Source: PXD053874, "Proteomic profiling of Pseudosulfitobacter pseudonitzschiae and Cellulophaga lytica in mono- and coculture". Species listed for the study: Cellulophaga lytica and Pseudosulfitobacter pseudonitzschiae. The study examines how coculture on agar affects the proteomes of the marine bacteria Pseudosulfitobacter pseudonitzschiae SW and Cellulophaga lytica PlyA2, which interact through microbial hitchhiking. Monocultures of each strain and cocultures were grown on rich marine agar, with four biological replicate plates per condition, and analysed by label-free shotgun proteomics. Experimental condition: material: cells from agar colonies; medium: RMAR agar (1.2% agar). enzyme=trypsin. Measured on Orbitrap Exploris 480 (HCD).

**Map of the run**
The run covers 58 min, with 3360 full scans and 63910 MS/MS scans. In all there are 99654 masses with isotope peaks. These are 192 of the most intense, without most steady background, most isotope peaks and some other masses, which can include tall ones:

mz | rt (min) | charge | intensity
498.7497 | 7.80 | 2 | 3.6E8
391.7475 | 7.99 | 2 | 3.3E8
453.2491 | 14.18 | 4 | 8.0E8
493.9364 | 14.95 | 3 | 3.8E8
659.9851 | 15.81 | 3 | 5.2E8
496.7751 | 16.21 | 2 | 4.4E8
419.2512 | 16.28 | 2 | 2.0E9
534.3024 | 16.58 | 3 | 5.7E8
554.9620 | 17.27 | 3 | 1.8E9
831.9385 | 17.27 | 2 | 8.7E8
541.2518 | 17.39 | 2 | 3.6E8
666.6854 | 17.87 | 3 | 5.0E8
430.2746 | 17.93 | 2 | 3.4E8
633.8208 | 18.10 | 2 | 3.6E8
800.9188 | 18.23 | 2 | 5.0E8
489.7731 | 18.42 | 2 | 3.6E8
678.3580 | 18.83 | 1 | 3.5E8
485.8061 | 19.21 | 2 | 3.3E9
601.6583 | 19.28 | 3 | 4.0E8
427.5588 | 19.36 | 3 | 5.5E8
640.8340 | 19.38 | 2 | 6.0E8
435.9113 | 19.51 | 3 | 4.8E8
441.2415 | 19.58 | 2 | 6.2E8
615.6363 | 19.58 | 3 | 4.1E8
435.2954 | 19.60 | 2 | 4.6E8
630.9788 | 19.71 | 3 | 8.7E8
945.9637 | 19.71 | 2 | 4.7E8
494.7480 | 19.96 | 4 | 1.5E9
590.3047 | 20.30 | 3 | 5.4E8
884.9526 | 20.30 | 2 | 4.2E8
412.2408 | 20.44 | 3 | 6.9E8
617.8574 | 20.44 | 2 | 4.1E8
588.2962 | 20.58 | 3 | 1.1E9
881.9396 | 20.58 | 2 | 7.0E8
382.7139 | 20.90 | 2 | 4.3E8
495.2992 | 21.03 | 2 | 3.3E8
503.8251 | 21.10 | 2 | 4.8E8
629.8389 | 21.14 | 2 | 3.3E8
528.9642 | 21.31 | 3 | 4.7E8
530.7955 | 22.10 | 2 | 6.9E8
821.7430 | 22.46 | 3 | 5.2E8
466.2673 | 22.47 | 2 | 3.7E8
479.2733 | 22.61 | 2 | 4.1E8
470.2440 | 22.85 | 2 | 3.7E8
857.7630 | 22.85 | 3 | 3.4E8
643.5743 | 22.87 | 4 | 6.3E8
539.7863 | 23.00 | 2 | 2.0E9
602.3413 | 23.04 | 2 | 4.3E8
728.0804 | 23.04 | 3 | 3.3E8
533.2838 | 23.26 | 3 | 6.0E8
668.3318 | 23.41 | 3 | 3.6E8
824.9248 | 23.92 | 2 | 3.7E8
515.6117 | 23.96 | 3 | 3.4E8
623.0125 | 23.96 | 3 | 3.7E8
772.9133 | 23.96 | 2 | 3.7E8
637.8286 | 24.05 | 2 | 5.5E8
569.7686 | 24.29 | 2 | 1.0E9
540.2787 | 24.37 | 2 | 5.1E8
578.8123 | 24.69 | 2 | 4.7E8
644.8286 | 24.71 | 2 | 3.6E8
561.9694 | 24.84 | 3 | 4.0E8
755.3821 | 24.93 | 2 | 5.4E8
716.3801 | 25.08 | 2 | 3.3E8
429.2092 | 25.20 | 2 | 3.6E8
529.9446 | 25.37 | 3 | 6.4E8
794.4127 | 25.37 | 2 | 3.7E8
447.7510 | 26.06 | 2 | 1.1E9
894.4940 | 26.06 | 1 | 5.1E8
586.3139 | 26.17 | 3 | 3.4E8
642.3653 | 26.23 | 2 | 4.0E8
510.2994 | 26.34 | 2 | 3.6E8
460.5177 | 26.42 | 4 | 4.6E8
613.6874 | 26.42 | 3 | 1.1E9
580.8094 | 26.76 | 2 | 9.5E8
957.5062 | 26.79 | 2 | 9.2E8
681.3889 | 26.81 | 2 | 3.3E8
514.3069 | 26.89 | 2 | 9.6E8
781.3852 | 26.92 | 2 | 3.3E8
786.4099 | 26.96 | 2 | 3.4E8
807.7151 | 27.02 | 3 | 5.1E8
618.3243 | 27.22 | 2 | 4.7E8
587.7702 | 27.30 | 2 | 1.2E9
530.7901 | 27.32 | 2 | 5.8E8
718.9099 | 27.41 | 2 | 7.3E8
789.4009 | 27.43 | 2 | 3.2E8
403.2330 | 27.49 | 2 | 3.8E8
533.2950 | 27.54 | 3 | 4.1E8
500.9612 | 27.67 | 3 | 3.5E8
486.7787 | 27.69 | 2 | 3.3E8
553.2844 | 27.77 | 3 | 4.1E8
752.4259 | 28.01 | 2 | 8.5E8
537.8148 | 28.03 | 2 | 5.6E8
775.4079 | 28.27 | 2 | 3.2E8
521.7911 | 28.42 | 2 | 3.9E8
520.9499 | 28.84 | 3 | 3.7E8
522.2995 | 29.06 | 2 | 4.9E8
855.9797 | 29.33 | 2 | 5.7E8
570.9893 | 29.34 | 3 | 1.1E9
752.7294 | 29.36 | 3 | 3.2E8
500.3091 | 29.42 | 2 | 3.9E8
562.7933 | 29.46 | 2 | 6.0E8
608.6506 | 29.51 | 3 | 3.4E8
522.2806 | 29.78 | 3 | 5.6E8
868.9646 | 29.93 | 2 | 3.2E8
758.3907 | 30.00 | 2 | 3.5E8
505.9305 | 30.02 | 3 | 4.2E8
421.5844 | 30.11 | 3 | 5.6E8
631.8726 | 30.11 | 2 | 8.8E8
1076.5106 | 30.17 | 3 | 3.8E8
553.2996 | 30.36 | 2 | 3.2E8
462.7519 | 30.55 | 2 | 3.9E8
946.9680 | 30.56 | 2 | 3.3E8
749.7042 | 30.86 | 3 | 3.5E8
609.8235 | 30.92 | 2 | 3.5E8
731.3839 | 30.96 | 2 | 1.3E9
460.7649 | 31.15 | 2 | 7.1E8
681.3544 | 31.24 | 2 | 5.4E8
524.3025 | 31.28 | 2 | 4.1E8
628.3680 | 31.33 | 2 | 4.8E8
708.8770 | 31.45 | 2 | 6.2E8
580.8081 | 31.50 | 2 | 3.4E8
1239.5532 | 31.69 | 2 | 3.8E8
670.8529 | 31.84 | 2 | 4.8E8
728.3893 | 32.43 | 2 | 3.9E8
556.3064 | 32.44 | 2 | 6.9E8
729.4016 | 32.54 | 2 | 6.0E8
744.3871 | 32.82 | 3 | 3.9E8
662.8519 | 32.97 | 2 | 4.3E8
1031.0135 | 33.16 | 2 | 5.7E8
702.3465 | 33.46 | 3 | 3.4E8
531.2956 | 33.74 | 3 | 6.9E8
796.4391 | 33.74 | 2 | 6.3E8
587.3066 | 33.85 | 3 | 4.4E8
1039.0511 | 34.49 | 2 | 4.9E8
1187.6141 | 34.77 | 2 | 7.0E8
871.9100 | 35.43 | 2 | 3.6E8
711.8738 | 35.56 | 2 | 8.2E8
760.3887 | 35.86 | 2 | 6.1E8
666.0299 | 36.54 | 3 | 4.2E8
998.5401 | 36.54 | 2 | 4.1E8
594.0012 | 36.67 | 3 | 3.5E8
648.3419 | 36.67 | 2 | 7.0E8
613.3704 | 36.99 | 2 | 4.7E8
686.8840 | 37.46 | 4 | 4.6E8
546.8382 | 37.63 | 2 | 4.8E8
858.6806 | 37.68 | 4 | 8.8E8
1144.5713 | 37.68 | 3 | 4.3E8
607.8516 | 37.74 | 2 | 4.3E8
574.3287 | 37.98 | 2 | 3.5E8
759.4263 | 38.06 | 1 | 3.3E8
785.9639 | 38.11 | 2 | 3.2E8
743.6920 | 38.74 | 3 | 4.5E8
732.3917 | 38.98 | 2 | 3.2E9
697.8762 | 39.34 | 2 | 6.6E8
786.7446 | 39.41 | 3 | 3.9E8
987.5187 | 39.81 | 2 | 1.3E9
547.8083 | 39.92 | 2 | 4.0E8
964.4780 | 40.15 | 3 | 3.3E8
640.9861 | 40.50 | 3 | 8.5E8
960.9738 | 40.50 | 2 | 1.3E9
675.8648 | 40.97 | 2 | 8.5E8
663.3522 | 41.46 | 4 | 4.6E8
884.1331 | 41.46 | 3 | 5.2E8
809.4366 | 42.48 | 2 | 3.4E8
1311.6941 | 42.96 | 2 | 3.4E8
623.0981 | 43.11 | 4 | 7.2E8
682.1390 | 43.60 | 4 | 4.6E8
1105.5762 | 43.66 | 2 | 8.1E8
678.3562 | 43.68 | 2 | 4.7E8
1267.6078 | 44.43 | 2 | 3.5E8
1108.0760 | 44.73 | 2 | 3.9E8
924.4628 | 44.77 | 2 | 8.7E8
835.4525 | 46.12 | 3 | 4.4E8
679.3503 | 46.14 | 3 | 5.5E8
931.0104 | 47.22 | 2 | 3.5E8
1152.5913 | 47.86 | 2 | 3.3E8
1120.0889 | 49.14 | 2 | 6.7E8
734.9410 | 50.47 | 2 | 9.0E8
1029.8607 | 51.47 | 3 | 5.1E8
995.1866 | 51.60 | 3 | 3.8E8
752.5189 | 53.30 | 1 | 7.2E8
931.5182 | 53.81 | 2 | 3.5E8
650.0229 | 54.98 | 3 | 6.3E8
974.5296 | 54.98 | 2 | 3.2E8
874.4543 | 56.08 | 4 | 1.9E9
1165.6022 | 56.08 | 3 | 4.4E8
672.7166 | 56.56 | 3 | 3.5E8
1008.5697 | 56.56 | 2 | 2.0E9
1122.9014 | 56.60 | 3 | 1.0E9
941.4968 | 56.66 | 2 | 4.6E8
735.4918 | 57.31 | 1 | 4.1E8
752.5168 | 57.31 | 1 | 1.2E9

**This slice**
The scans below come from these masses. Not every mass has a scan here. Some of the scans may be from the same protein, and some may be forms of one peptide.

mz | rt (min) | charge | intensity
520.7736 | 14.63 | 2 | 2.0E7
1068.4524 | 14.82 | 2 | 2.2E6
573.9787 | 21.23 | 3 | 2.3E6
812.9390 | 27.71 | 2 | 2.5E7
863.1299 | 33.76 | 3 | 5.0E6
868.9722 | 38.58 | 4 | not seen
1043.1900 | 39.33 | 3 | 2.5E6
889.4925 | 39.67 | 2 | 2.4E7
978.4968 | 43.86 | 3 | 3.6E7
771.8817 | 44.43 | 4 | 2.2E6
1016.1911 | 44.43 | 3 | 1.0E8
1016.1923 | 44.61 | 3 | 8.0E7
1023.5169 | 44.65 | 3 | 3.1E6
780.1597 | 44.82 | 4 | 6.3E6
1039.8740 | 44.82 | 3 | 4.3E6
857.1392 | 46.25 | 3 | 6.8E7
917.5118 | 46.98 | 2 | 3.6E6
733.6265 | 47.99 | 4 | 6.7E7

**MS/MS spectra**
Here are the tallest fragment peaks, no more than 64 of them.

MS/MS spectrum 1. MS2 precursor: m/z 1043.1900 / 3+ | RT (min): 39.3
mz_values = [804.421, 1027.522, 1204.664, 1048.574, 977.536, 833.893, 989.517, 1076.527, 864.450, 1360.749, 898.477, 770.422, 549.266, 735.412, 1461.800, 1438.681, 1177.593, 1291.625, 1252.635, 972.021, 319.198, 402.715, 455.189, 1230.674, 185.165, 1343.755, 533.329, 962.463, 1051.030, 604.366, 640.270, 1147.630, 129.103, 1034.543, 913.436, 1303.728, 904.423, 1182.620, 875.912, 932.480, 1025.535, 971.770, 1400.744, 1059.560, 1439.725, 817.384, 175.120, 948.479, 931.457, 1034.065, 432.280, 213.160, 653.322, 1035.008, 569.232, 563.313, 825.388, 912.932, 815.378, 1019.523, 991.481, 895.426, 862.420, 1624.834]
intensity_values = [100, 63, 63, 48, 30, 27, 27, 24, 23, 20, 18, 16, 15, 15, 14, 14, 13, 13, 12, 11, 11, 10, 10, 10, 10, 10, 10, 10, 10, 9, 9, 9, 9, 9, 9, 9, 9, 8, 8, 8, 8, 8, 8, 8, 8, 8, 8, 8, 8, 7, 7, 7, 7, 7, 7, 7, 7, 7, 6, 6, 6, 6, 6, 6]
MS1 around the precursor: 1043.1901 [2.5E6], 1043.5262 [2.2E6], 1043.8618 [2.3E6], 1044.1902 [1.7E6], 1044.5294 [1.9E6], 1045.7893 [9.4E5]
ID: LVYSAHVQEPGANDNATGVGVALEMATLTAK - probable
Source protein: Carboxypeptidase Q (Celly_1188, F0RG50)
Assignments: y3 319.198 | y4 432.280 | y5 533.329 | y6 604.366 | y7 735.412 | y8 864.450 | y9 977.536 | y10 1048.574 | y11 1147.630 | y12 1204.664 | y13 1303.728 | y14 1360.749 | y15 1461.800 | y22(2+) 1051.030 | b2 213.160 | b7 770.422 | b8 898.477 | b9 1027.522 | b12 1252.635 | b16(2+) 833.893 | b18(2+) 912.932 | b19(2+) 962.463 | y1-H2O 129.103 | b16-NH3(2+) 825.388 | b17-NH3(2+) 875.912 | b18-NH3(2+) 904.423 | a2 185.165 | internal PGAND 455.189 | internal PGANDN 569.232 | b18(2+)+i 913.436

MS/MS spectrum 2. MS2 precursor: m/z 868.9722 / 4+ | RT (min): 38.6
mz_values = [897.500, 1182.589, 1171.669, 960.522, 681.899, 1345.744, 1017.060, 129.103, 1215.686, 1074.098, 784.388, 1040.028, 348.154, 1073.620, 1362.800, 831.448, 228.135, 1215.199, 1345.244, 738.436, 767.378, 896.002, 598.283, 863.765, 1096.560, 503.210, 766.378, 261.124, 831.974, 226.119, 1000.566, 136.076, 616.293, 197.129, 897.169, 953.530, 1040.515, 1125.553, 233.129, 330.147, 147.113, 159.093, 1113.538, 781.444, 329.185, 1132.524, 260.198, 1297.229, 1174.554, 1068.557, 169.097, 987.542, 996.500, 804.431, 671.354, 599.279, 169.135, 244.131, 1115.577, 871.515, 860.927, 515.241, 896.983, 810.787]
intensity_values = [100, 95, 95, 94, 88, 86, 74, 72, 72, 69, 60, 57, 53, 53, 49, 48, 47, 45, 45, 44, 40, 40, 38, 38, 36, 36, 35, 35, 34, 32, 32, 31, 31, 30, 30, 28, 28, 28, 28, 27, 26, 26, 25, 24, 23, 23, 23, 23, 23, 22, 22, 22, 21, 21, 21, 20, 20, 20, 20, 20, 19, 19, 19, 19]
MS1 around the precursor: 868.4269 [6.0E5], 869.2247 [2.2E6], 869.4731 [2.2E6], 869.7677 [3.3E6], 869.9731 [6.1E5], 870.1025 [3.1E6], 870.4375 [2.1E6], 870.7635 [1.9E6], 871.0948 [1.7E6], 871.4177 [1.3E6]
ID: INTADTPAPYSPVLLEEWLPNHQDVVKAVKK - probable
Source protein: Pyruvate dehydrogenase (Acetyl-transferring) (Celly_1956, F0RD77)
Assignments: y1 147.113 | y12 1362.800 | y12(2+) 681.899 | y13(2+) 738.436 | y15(2+) 896.002 | y16(2+) 960.522 | y17(2+) 1017.060 | y18(2+) 1073.620 | y20(2+) 1171.669 | y20(3+) 781.444 | y21(2+) 1215.199 | y23(2+) 1345.244 | y23(3+) 897.169 | b2 228.135 | b3 329.185 | b5 515.241 | b6 616.293 | b8 784.388 | y1-H2O 129.103 | y12-NH3 1345.744 | b6-H2O 598.283 | b6-NH3 599.279 | b8-H2O 766.378 | b11-H2O 1113.538 | internal PA 169.097 | internal PV-CO 169.135 | internal PV 197.129 | internal PY-CO 233.129 | internal PY 261.124 | internal PYS-H2O 330.147 | internal PYS 348.154 | immonium Y 136.076 | immonium W 159.093

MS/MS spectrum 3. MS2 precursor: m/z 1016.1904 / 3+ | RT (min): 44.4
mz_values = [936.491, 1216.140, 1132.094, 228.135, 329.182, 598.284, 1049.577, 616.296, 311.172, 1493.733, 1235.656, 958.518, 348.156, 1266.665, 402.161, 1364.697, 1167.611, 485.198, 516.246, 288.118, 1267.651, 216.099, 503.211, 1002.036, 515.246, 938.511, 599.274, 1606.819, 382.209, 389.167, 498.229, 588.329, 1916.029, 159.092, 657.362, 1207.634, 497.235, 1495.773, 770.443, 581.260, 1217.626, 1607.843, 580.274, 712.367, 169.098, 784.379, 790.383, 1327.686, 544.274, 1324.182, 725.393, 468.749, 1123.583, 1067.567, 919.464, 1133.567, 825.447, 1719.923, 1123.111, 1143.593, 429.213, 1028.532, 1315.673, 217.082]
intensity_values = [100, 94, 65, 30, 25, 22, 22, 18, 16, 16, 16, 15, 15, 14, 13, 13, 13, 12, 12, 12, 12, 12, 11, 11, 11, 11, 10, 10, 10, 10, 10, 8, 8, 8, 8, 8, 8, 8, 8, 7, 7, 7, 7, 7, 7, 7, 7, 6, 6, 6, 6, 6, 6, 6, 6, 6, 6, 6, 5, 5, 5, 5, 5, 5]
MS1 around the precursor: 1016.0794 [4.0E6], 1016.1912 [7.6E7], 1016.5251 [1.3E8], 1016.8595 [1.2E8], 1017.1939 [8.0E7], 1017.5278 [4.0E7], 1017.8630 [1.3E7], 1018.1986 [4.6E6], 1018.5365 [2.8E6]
Against scan 2, the neutral mass is about 426.31 Da lighter. Recurring here: that scan's b2, b3, b5, b6 and b8. Moved by the same mass, divided by the ion's charge: scan 2's y12 to 936.491 (y8 here), y12(2+) to 468.749 (y8(2+) here), y20(2+) to 958.518 (y16(2+) here), y21(2+) to 1002.036 (y17(2+) here), y23(2+) to 1132.094 (y19(2+) here).
ID: INTADTPAPYSPVLLEEWLPNHQDVVK - secure
Source protein: Pyruvate dehydrogenase (Acetyl-transferring) (Celly_1956, F0RD77)
Assignments: y6 725.393 | y8 936.491 | y8(2+) 468.749 | y9 1049.577 | y10 1235.656 | y11 1364.697 | y12 1493.733 | y13 1606.819 | y14 1719.923 | y16 1916.029 | y16(2+) 958.518 | y17(2+) 1002.036 | y19(2+) 1132.094 | y20(2+) 1167.611 | y21(2+) 1216.140 | y22(2+) 1266.665 | y23(2+) 1324.182 | b2 228.135 | b3 329.182 | b5 515.246 | b6 616.296 | b8 784.379 | y8-NH3 919.464 | y19-NH3(2+) 1123.583 | y21-NH3(2+) 1207.634 | y23-NH3(2+) 1315.673 | b3-H2O 311.172 | b4-H2O 382.209 | b5-H2O 497.235 | b6-H2O 598.284 | internal PA 169.098 | internal NT 216.099 | internal DT 217.082 | internal TAD 288.118 | internal PYS 348.156 | internal TADT 389.167 | internal NTAD 402.161 | internal EWL 429.213 | internal PAPYS 516.246 | internal PYSPV 544.274 | internal PYSPVL 657.362 | immonium W 159.092

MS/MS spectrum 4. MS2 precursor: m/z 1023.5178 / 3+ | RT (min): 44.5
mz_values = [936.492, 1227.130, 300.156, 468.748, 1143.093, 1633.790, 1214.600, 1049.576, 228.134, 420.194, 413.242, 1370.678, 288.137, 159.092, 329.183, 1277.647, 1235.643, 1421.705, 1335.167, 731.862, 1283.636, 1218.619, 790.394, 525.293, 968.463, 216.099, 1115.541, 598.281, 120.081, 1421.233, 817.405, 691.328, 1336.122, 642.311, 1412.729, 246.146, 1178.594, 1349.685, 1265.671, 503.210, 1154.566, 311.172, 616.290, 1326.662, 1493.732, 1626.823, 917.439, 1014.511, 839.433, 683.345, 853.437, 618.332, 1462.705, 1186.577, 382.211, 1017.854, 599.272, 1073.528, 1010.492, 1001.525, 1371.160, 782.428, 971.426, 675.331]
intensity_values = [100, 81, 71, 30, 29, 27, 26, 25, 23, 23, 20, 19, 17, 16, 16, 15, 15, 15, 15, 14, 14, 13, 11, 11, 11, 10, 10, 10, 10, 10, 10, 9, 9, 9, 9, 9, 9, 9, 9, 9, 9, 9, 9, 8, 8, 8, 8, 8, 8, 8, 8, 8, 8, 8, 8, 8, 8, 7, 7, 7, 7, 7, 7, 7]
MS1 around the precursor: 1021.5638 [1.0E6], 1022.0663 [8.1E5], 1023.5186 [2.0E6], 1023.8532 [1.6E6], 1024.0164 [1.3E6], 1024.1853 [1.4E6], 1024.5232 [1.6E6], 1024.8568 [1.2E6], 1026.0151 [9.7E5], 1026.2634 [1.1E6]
ID: none found

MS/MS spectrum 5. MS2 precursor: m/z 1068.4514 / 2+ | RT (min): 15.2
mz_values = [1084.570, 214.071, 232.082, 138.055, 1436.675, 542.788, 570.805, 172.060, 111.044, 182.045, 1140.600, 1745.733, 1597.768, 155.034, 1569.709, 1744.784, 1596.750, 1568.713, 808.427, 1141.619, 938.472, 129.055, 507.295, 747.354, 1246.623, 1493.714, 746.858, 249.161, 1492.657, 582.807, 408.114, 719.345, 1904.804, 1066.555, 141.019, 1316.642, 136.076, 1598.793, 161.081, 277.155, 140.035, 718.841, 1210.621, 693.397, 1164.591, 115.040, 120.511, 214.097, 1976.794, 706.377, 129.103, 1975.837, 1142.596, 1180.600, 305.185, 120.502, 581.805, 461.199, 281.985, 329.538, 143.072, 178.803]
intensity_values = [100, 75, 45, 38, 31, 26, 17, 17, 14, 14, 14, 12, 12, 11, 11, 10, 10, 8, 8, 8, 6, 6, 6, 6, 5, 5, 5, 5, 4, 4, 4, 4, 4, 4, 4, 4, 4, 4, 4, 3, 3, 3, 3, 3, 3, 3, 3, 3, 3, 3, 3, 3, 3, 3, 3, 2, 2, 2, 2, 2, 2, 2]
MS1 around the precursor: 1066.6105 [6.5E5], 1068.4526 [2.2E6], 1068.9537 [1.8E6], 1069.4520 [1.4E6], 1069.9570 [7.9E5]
ID: not identified

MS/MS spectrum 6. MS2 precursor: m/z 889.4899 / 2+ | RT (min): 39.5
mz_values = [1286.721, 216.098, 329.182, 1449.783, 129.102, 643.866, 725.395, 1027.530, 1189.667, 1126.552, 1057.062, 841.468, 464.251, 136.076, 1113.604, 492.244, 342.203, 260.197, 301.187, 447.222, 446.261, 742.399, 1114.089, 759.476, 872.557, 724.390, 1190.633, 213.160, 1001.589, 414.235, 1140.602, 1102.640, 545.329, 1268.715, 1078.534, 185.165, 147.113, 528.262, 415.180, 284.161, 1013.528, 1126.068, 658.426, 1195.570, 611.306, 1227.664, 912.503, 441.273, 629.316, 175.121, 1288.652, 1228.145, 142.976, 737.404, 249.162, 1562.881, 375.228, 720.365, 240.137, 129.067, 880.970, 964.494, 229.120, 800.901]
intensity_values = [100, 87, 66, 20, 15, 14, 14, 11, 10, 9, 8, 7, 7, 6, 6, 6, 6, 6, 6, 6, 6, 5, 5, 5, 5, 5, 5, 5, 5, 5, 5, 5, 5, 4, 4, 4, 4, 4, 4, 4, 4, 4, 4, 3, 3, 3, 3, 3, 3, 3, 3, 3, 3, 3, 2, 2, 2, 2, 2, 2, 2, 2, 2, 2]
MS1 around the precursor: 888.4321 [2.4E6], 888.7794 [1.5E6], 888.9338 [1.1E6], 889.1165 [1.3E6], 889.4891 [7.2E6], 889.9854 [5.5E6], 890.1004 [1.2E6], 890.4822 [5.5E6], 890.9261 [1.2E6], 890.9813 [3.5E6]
ID: TNIYPSTELTLVADIK - probable
Source protein: Carboxypeptidase Q (Celly_1188, F0RG50)
Assignments: y1 147.113 | y2 260.197 | y3 375.228 | y4 446.261 | y5 545.329 | y9 1001.589 | y10 1102.640 | y11 1189.667 | y12 1286.721 | y12(2+) 643.866 | y13 1449.783 | y13(2+) 725.395 | y14 1562.881 | b2 216.098 | b3 329.182 | b4 492.244 | y1-H2O 129.102 | y12-H2O 1268.715 | a3 301.187 | a4 464.251 | precursor-NH3(2+) 880.970 | internal LV-CO 185.165 | internal LV 213.160 | internal DI 229.120 | internal PSTE 415.180 | internal PSTELT 629.316 | immonium Y 136.076

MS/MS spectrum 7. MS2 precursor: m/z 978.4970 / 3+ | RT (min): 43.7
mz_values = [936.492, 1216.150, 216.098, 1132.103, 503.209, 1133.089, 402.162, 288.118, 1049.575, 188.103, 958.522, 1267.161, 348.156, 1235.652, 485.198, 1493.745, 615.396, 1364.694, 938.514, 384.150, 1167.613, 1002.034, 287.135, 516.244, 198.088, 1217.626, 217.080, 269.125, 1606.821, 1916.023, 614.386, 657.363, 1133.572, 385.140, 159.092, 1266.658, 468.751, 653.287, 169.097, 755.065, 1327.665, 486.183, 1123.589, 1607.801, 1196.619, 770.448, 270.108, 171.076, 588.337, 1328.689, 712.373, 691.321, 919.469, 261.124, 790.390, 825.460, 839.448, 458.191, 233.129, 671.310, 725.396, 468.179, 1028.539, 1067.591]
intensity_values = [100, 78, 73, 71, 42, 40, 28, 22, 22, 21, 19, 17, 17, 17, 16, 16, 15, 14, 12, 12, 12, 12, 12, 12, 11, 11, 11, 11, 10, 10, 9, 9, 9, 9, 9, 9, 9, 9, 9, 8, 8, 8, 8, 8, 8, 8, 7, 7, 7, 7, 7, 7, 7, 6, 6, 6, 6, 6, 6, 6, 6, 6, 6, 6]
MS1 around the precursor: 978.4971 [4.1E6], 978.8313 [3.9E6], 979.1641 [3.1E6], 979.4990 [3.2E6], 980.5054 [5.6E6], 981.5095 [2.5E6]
Compared with scan 3, the neutral mass is about 113.08 Da lighter. Shared peaks include scan 3's y13, y16, y16(2+), y17(2+), y19(2+), y20(2+), y21(2+) and y22(2+). Shifted by that mass: that scan's b3 to 216.098 (b2 here), b5 to 402.162 (b4 here), b6 to 503.209 (b5 here), b8 to 671.310 (b7 here).
ID: NTADTPAPYSPVLLEEWLPNHQDVVK - secure
Source protein: Pyruvate dehydrogenase (Acetyl-transferring) (Celly_1956, F0RD77)
Assignments: y5 588.337 | y6 725.396 | y7 839.448 | y8 936.492 | y8(2+) 468.751 | y9 1049.575 | y10 1235.652 | y11 1364.694 | y12 1493.745 | y13 1606.821 | y16 1916.023 | y16(2+) 958.522 | y17(2+) 1002.034 | y19(2+) 1132.103 | y20(2+) 1167.613 | y21(2+) 1216.150 | y22(2+) 1266.658 | b2 216.098 | b3 287.135 | b4 402.162 | b5 503.209 | b7 671.310 | b13 1327.665 | y8-NH3 919.469 | y10-H2O 1217.626 | y19-NH3(2+) 1123.589 | b2-H2O 198.088 | b3-H2O 269.125 | b3-NH3 270.108 | b4-H2O 384.150 | b4-NH3 385.140 | b5-H2O 485.198 | b5-NH3 486.183 | b7-H2O 653.287 | a2 188.103 | internal PA 169.097 | internal PY-CO 233.129 | internal PY 261.124 | internal TAD 288.118 | internal PYS 348.156 | internal PAPYS 516.244 | internal PYSPVL 657.363 | internal PNHQDV 691.321 | immonium W 159.092 | y22(2+)+i 1267.161

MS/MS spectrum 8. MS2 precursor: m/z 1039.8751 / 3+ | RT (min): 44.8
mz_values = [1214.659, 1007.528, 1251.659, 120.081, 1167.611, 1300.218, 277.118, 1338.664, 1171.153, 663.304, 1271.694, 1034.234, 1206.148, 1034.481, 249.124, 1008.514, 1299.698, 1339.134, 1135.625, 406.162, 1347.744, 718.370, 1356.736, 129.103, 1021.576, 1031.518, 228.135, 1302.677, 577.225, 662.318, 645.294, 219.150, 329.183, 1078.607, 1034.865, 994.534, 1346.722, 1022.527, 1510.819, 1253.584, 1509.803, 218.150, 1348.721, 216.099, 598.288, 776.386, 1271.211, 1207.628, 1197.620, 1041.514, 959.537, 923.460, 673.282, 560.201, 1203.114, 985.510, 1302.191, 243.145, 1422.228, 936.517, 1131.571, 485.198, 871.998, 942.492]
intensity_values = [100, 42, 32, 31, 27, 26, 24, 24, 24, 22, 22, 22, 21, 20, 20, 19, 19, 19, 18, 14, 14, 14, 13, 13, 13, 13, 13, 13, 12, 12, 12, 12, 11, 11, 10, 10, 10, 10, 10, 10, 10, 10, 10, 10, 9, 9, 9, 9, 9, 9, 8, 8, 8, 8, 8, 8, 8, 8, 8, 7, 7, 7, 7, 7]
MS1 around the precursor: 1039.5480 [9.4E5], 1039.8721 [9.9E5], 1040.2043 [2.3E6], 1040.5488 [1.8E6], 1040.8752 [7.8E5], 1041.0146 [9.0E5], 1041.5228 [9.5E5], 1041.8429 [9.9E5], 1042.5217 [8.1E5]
Compared with scan 3, the neutral mass is about 71.05 Da heavier. The peaks in common include that scan's b2 and b3. Moved by the same mass, divided by the ion's charge: that scan's y8 to 1007.528 (y9 here), y19(2+) to 1167.611 (y20(2+) here), y20(2+) to 1203.114 (y21(2+) here), y21(2+) to 1251.659 (y22(2+) here), y22(2+) to 1302.191 (y23(2+) here).
ID: INTADTPAPYSPVLLEEWLPNHQDVVKA - probable
Source protein: Pyruvate dehydrogenase (Acetyl-transferring) (Celly_1956, F0RD77)
Assignments: y2 218.150 | y9 1007.528 | y12(2+) 718.370 | y20(2+) 1167.611 | y21(2+) 1203.114 | y22(2+) 1251.659 | y23(2+) 1302.191 | b2 228.135 | b3 329.183 | y16-H2O(2+) 936.517 | b6-H2O 598.288

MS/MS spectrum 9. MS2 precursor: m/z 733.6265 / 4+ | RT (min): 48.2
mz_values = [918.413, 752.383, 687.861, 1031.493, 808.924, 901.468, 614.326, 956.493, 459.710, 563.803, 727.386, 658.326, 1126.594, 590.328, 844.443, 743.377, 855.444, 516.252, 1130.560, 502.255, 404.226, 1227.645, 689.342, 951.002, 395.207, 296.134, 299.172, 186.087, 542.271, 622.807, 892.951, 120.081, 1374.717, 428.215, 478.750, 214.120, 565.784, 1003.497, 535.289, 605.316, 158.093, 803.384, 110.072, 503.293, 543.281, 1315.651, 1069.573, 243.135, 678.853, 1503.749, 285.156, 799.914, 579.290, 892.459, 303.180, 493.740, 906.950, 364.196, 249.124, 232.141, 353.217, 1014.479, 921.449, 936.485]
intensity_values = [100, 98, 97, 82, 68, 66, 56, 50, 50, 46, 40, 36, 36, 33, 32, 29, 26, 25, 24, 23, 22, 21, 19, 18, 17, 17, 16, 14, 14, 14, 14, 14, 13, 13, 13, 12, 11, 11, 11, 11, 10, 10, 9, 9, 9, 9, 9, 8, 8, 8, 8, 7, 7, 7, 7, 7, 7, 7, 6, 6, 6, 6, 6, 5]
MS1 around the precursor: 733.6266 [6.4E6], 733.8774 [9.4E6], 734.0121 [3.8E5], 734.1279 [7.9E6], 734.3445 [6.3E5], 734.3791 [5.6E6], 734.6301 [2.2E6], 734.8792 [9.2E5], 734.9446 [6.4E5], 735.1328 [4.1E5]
ID: none found

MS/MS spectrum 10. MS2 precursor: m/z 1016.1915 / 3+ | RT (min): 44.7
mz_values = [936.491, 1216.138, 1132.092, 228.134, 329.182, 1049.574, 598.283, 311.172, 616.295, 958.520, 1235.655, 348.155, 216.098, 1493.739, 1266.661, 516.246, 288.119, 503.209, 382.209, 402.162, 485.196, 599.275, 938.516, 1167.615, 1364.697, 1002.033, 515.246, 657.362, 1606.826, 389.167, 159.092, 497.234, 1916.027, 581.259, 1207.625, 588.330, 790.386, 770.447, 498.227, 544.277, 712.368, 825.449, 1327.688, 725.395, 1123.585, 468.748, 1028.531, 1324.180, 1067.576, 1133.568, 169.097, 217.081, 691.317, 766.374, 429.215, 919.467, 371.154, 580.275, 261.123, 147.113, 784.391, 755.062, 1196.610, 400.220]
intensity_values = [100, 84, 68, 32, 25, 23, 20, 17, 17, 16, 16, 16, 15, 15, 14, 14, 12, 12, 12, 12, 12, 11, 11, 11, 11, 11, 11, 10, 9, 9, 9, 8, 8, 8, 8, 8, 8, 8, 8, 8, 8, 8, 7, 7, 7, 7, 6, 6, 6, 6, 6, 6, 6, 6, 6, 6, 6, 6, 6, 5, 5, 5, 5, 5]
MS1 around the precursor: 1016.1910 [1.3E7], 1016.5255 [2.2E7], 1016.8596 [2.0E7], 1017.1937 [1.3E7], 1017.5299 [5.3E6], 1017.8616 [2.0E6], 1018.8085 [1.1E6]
Same precursor as scan 3 and at about the same time. Recurring here: that scan's y16, y16(2+), y17(2+), y19(2+), y20(2+), y21(2+), y22(2+) and y23(2+).
ID: INTADTPAPYSPVLLEEWLPNHQDVVK - secure
Source protein: Pyruvate dehydrogenase (Acetyl-transferring) (Celly_1956, F0RD77)
Assignments: y1 147.113 | y5 588.330 | y6 725.395 | y8 936.491 | y8(2+) 468.748 | y9 1049.574 | y10 1235.655 | y11 1364.697 | y12 1493.739 | y13 1606.826 | y16 1916.027 | y16(2+) 958.520 | y17(2+) 1002.033 | y19(2+) 1132.092 | y20(2+) 1167.615 | y21(2+) 1216.138 | y22(2+) 1266.661 | y23(2+) 1324.180 | b2 228.134 | b3 329.182 | b4 400.220 | b5 515.246 | b6 616.295 | b8 784.391 | y8-NH3 919.467 | y19-NH3(2+) 1123.585 | y21-NH3(2+) 1207.625 | b3-H2O 311.172 | b4-H2O 382.209 | b5-H2O 497.234 | b6-H2O 598.283 | b8-H2O 766.374 | internal PA 169.097 | internal NT 216.098 | internal DT 217.081 | internal PY 261.123 | internal TAD 288.119 | internal PYS 348.155 | internal TADT 389.167 | internal NTAD 402.162 | internal EWL 429.215 | internal PAPYS 516.246 | internal PYSPV 544.277 | internal PYSPVL 657.362 | internal PNHQDV 691.317 | immonium W 159.092

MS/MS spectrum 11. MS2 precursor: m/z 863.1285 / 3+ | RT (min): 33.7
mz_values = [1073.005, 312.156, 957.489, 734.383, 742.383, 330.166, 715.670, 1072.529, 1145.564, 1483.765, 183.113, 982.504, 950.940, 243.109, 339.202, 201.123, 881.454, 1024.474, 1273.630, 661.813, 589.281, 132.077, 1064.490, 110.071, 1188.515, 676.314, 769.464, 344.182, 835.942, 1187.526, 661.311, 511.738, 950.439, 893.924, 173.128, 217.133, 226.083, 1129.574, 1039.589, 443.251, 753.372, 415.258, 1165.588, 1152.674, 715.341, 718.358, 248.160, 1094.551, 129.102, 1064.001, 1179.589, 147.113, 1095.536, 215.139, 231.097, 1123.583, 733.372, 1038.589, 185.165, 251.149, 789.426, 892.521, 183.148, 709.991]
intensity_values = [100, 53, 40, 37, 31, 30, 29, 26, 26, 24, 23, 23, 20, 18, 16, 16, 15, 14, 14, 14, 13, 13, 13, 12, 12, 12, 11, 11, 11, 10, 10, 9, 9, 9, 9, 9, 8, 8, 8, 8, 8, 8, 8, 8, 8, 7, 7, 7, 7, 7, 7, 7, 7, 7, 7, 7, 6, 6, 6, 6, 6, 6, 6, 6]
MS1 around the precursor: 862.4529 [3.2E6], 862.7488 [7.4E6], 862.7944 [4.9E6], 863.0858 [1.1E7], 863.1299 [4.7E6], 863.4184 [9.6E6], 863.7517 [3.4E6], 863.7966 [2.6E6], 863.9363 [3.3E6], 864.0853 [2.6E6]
ID: unassigned
Some peaks fit a peptide that may have been co-isolated: VTELPFNGDDFSVAHPALSPDETK, 3+, precursor 862.75. Ions: y1 147.113 | b2 201.123 | y2 248.160 | b3 330.166 | b4 443.251 | y5 589.281 | y6 676.314 | y9 957.489 | y10 1094.551 | y11 1165.588

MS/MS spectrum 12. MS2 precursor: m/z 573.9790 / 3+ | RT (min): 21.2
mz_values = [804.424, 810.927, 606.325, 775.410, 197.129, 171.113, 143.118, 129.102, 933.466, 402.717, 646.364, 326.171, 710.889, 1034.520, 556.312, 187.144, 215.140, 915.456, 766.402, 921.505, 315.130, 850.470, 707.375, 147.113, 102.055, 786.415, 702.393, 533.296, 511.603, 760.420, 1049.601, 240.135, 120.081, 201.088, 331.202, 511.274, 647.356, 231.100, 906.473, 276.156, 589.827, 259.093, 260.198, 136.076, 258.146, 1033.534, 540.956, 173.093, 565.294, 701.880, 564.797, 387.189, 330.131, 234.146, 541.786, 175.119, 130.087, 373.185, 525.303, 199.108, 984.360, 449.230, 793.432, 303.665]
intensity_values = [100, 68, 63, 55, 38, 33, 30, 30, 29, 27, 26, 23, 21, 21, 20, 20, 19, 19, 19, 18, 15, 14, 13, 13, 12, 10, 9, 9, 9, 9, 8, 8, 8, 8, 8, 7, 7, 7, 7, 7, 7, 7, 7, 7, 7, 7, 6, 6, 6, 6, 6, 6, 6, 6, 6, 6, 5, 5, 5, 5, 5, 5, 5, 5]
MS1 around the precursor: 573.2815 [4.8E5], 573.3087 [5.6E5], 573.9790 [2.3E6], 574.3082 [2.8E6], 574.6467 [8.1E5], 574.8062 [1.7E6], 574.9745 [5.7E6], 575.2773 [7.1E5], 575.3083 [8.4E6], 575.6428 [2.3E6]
ID: VAEELEKAGFIKEEK - secure
Source protein: Carboxypeptidase Q (Celly_1188, F0RG50)
Assignments: y1 147.113 | y2 276.156 | y4 533.296 | y7 850.470 | y8 921.505 | y9 1049.601 | y9(2+) 525.303 | y10(2+) 589.827 | y11(2+) 646.364 | y12(2+) 710.889 | y13(2+) 775.410 | y14(2+) 810.927 | y14(3+) 540.956 | b2 171.113 | y1-H2O 129.102 | y1-NH3 130.087 | y2-H2O 258.146 | y3-H2O 387.189 | y12-H2O(2+) 701.880 | y13-H2O(2+) 766.402 | a2 143.118 | internal AEE 330.131 | immonium E 102.055 | immonium F 120.081

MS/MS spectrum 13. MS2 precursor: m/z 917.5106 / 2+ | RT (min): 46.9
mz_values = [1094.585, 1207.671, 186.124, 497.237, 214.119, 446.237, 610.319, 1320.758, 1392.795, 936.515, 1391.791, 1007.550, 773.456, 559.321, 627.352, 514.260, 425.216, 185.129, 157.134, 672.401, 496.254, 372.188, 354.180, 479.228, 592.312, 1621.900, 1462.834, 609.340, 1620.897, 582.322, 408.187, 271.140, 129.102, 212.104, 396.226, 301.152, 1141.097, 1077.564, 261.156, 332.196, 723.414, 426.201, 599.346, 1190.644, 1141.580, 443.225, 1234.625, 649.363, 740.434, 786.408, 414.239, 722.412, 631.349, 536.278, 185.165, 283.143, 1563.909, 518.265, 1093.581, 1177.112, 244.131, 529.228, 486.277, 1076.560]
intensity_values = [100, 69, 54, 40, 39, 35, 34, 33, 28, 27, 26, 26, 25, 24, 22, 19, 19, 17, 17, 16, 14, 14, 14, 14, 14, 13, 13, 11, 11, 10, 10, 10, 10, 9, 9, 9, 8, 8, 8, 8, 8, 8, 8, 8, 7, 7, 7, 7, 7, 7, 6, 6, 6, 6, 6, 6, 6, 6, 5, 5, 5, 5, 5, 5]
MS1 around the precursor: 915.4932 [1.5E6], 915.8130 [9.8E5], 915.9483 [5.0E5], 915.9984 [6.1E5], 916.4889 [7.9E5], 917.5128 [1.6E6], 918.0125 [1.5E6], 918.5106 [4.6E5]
ID: NVGTAALISAYTLLNANK - secure
Source protein: Carboxypeptidase Q (Celly_1188, F0RG50)
Assignments: y2 261.156 | y3 332.196 | y4 446.237 | y5 559.321 | y6 672.401 | y7 773.456 | y8 936.515 | y9 1007.550 | y10 1094.585 | y11 1207.671 | y12 1320.758 | y13 1391.791 | y14 1462.834 | y16 1620.897 | b2 214.119 | b3 271.140 | b4 372.188 | b5 443.225 | b6 514.260 | b7 627.352 | b8 740.434 | y1-H2O 129.102 | y2-NH3 244.131 | y10-NH3 1077.564 | y11-NH3 1190.644 | b4-H2O 354.180 | b5-H2O 425.216 | b5-NH3 426.201 | b6-H2O 496.254 | b6-NH3 497.237 | b7-H2O 609.340 | b7-NH3 610.319 | a2 186.124 | internal AL-CO 157.134 | internal AL 185.129 | internal GTAA 301.152 | y13+i 1392.795 | y16+i 1621.900

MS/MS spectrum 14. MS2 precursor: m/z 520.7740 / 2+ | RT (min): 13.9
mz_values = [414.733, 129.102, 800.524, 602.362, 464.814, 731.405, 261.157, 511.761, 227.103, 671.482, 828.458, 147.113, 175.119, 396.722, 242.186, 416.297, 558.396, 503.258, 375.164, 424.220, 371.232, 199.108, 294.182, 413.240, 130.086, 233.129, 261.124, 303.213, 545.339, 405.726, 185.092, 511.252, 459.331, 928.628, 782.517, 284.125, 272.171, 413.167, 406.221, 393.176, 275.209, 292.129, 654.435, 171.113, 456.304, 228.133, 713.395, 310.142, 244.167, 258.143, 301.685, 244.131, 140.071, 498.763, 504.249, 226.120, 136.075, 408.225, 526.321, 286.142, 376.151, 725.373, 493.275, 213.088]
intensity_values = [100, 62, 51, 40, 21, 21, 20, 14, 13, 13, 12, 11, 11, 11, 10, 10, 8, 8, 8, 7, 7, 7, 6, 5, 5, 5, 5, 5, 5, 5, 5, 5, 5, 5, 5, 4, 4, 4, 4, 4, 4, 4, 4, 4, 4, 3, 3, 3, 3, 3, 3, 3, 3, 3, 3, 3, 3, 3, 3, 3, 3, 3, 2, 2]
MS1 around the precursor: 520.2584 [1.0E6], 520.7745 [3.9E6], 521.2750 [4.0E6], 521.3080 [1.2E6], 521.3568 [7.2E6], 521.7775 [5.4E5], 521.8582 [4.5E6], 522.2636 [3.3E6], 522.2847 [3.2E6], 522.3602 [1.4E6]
ID: no reliable match
Some peaks fit a peptide that may have been co-isolated: LKEIVALKK, 2+, precursor 521.36. Ions: y1 147.113 | b2 242.186 | y2 275.209 | b3 371.232 | y4 459.331 | y5 558.396 | y6 671.482 | y7 800.524

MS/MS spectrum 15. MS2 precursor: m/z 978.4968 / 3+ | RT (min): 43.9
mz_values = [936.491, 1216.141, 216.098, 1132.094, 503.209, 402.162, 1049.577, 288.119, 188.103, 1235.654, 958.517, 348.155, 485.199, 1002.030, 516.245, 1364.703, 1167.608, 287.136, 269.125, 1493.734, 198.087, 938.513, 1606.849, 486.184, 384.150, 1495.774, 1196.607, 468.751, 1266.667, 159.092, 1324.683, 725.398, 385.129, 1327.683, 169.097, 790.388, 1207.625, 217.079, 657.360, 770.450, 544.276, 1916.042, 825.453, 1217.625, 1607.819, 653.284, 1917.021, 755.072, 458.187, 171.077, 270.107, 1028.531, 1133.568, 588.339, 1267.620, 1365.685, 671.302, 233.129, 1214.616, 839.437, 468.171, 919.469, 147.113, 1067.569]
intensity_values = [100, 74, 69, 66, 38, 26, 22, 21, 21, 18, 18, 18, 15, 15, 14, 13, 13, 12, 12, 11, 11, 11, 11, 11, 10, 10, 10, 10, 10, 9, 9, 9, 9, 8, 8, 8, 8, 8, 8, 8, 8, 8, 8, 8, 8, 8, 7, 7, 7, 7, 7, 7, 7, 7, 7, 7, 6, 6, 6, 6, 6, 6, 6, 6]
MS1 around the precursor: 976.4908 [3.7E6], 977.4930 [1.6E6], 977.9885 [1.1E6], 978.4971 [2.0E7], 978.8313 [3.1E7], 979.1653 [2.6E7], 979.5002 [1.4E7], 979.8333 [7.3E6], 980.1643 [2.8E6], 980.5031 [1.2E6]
Same precursor as scan 7 and at about the same time. Shared peaks include scan 7's y13, y16, y16(2+), y17(2+), y19(2+), y20(2+), y21(2+) and y22(2+).
ID: NTADTPAPYSPVLLEEWLPNHQDVVK - secure
Source protein: Pyruvate dehydrogenase (Acetyl-transferring) (Celly_1956, F0RD77)
Assignments: y1 147.113 | y5 588.339 | y6 725.398 | y7 839.437 | y8 936.491 | y8(2+) 468.751 | y9 1049.577 | y10 1235.654 | y11 1364.703 | y12 1493.734 | y13 1606.849 | y16 1916.042 | y16(2+) 958.517 | y17(2+) 1002.030 | y19(2+) 1132.094 | y20(2+) 1167.608 | y21(2+) 1216.141 | y22(2+) 1266.667 | b2 216.098 | b3 287.136 | b4 402.162 | b5 503.209 | b7 671.302 | y8-NH3 919.469 | y21-NH3(2+) 1207.625 | b2-H2O 198.087 | b3-H2O 269.125 | b3-NH3 270.107 | b4-H2O 384.150 | b4-NH3 385.129 | b5-H2O 485.199 | b5-NH3 486.184 | b7-H2O 653.284 | a2 188.103 | internal PA 169.097 | internal TAD 288.119 | internal PYS 348.155 | internal PAPYS 516.245 | internal PYSPV 544.276 | internal PYSPVL 657.360 | immonium W 159.092

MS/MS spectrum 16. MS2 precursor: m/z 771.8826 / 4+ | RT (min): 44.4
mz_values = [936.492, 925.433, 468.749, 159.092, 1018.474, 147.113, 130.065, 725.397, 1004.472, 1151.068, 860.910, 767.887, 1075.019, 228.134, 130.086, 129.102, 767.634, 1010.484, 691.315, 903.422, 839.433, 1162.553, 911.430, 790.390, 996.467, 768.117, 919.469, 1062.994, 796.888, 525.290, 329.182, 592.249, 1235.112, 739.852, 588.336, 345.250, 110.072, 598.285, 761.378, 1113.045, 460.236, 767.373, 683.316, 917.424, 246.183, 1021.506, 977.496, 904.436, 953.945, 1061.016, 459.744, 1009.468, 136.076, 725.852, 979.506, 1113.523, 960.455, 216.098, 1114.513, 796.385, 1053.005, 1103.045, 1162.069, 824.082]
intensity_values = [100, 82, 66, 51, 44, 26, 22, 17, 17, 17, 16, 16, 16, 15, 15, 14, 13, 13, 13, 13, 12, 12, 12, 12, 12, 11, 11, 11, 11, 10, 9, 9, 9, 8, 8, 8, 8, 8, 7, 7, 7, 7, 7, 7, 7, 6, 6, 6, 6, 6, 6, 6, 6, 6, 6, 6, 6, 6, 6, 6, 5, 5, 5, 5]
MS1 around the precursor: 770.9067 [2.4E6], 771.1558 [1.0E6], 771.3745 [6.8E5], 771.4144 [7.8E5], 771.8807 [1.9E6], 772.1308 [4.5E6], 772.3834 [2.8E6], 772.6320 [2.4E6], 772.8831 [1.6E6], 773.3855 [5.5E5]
Against scan 10, this peptide measures about 37.95 Da heavier. Recurring here: that scan's b2, b3, y1, y5, y6, y8 and y8(2+). Moved by the same mass, divided by the ion's charge: scan 10's y16(2+) to 977.496, y19(2+) to 1151.068, y21(2+) to 1235.112.
ID: INTADTPAPYSPVLLEEWLPNHQDVVK plus a calcium ion in place of two protons (+37.947 Da), site not determined - probable
Source protein: Pyruvate dehydrogenase (Acetyl-transferring) (Celly_1956, F0RD77)
Assignments: y1 147.113 | y2 246.183 | y3 345.250 | y5 588.336 | y6 725.397 | y7 839.433 | y8 936.492 | y8(2+) 468.749 | y9(2+) 525.290 | y16(2+) 977.496 | y19(2+) 1151.068 | y21(2+) 1235.112 | b2 228.134 | b3 329.182 | y1-H2O 129.102 | y1-NH3 130.086 | y8-NH3 919.469 | y8-H2O(2+) 459.744 | y8-NH3(2+) 460.236 | b6-H2O 598.285 | b11-H2O 1113.523 | b11-NH3 1114.513 | precursor-H2O(4+) 767.373 | precursor-NH3(4+) 767.634 | internal NT 216.098 | internal PNHQD 592.249 | internal PNHQDV 691.315 | immonium H 110.072 | immonium Y 136.076 | immonium W 159.092 | precursor-NH3(4+)+i 767.887

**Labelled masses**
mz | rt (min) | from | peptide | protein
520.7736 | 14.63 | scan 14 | unknown | -
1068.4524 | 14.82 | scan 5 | unknown | -
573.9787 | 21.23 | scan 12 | VAEELEKAGFIKEEK | Carboxypeptidase Q (F0RG50)
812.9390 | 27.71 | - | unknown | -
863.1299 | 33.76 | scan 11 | unknown | -
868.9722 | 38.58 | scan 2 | INTADTPAPYSPVLLEEWLPNHQDVVKAVKK | Pyruvate dehydrogenase (Acetyl-transferring) (F0RD77)
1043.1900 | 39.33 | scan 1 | LVYSAHVQEPGANDNATGVGVALEMATLTAK | Carboxypeptidase Q (F0RG50)
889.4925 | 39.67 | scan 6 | TNIYPSTELTLVADIK | Carboxypeptidase Q (F0RG50)
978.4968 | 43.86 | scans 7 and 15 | NTADTPAPYSPVLLEEWLPNHQDVVK | Pyruvate dehydrogenase (Acetyl-transferring) (F0RD77)
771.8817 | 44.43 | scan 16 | INTADTPAPYSPVLLEEWLPNHQDVVK and a calcium ion in place of two protons (+37.947 Da), position not fixed by the fragments | Pyruvate dehydrogenase (Acetyl-transferring) (F0RD77)
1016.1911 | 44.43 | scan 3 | INTADTPAPYSPVLLEEWLPNHQDVVK | Pyruvate dehydrogenase (Acetyl-transferring) (F0RD77)
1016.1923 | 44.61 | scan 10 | INTADTPAPYSPVLLEEWLPNHQDVVK | Pyruvate dehydrogenase (Acetyl-transferring) (F0RD77)
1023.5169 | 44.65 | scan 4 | unknown | -
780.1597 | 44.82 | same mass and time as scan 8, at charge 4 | INTADTPAPYSPVLLEEWLPNHQDVVKA | Pyruvate dehydrogenase (Acetyl-transferring) (F0RD77)
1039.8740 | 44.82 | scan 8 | INTADTPAPYSPVLLEEWLPNHQDVVKA | Pyruvate dehydrogenase (Acetyl-transferring) (F0RD77)
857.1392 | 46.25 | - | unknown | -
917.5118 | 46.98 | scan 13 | NVGTAALISAYTLLNANK | Carboxypeptidase Q (F0RG50)
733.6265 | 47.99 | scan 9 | unknown | -

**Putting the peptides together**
- Scans 1, 6, 12 and 13: 4 peptides of Carboxypeptidase Q (Celly_1188, F0RG50). These scans cover residues 77-91, 256-271, 280-310 and 473-490 of its 580 residues.
- Scans 2, 3, 7, 8, 10, 15 and 16: 4 peptides of Pyruvate dehydrogenase (Acetyl-transferring) (Celly_1956, F0RD77). These scans cover residues 291-321 of its 325 residues.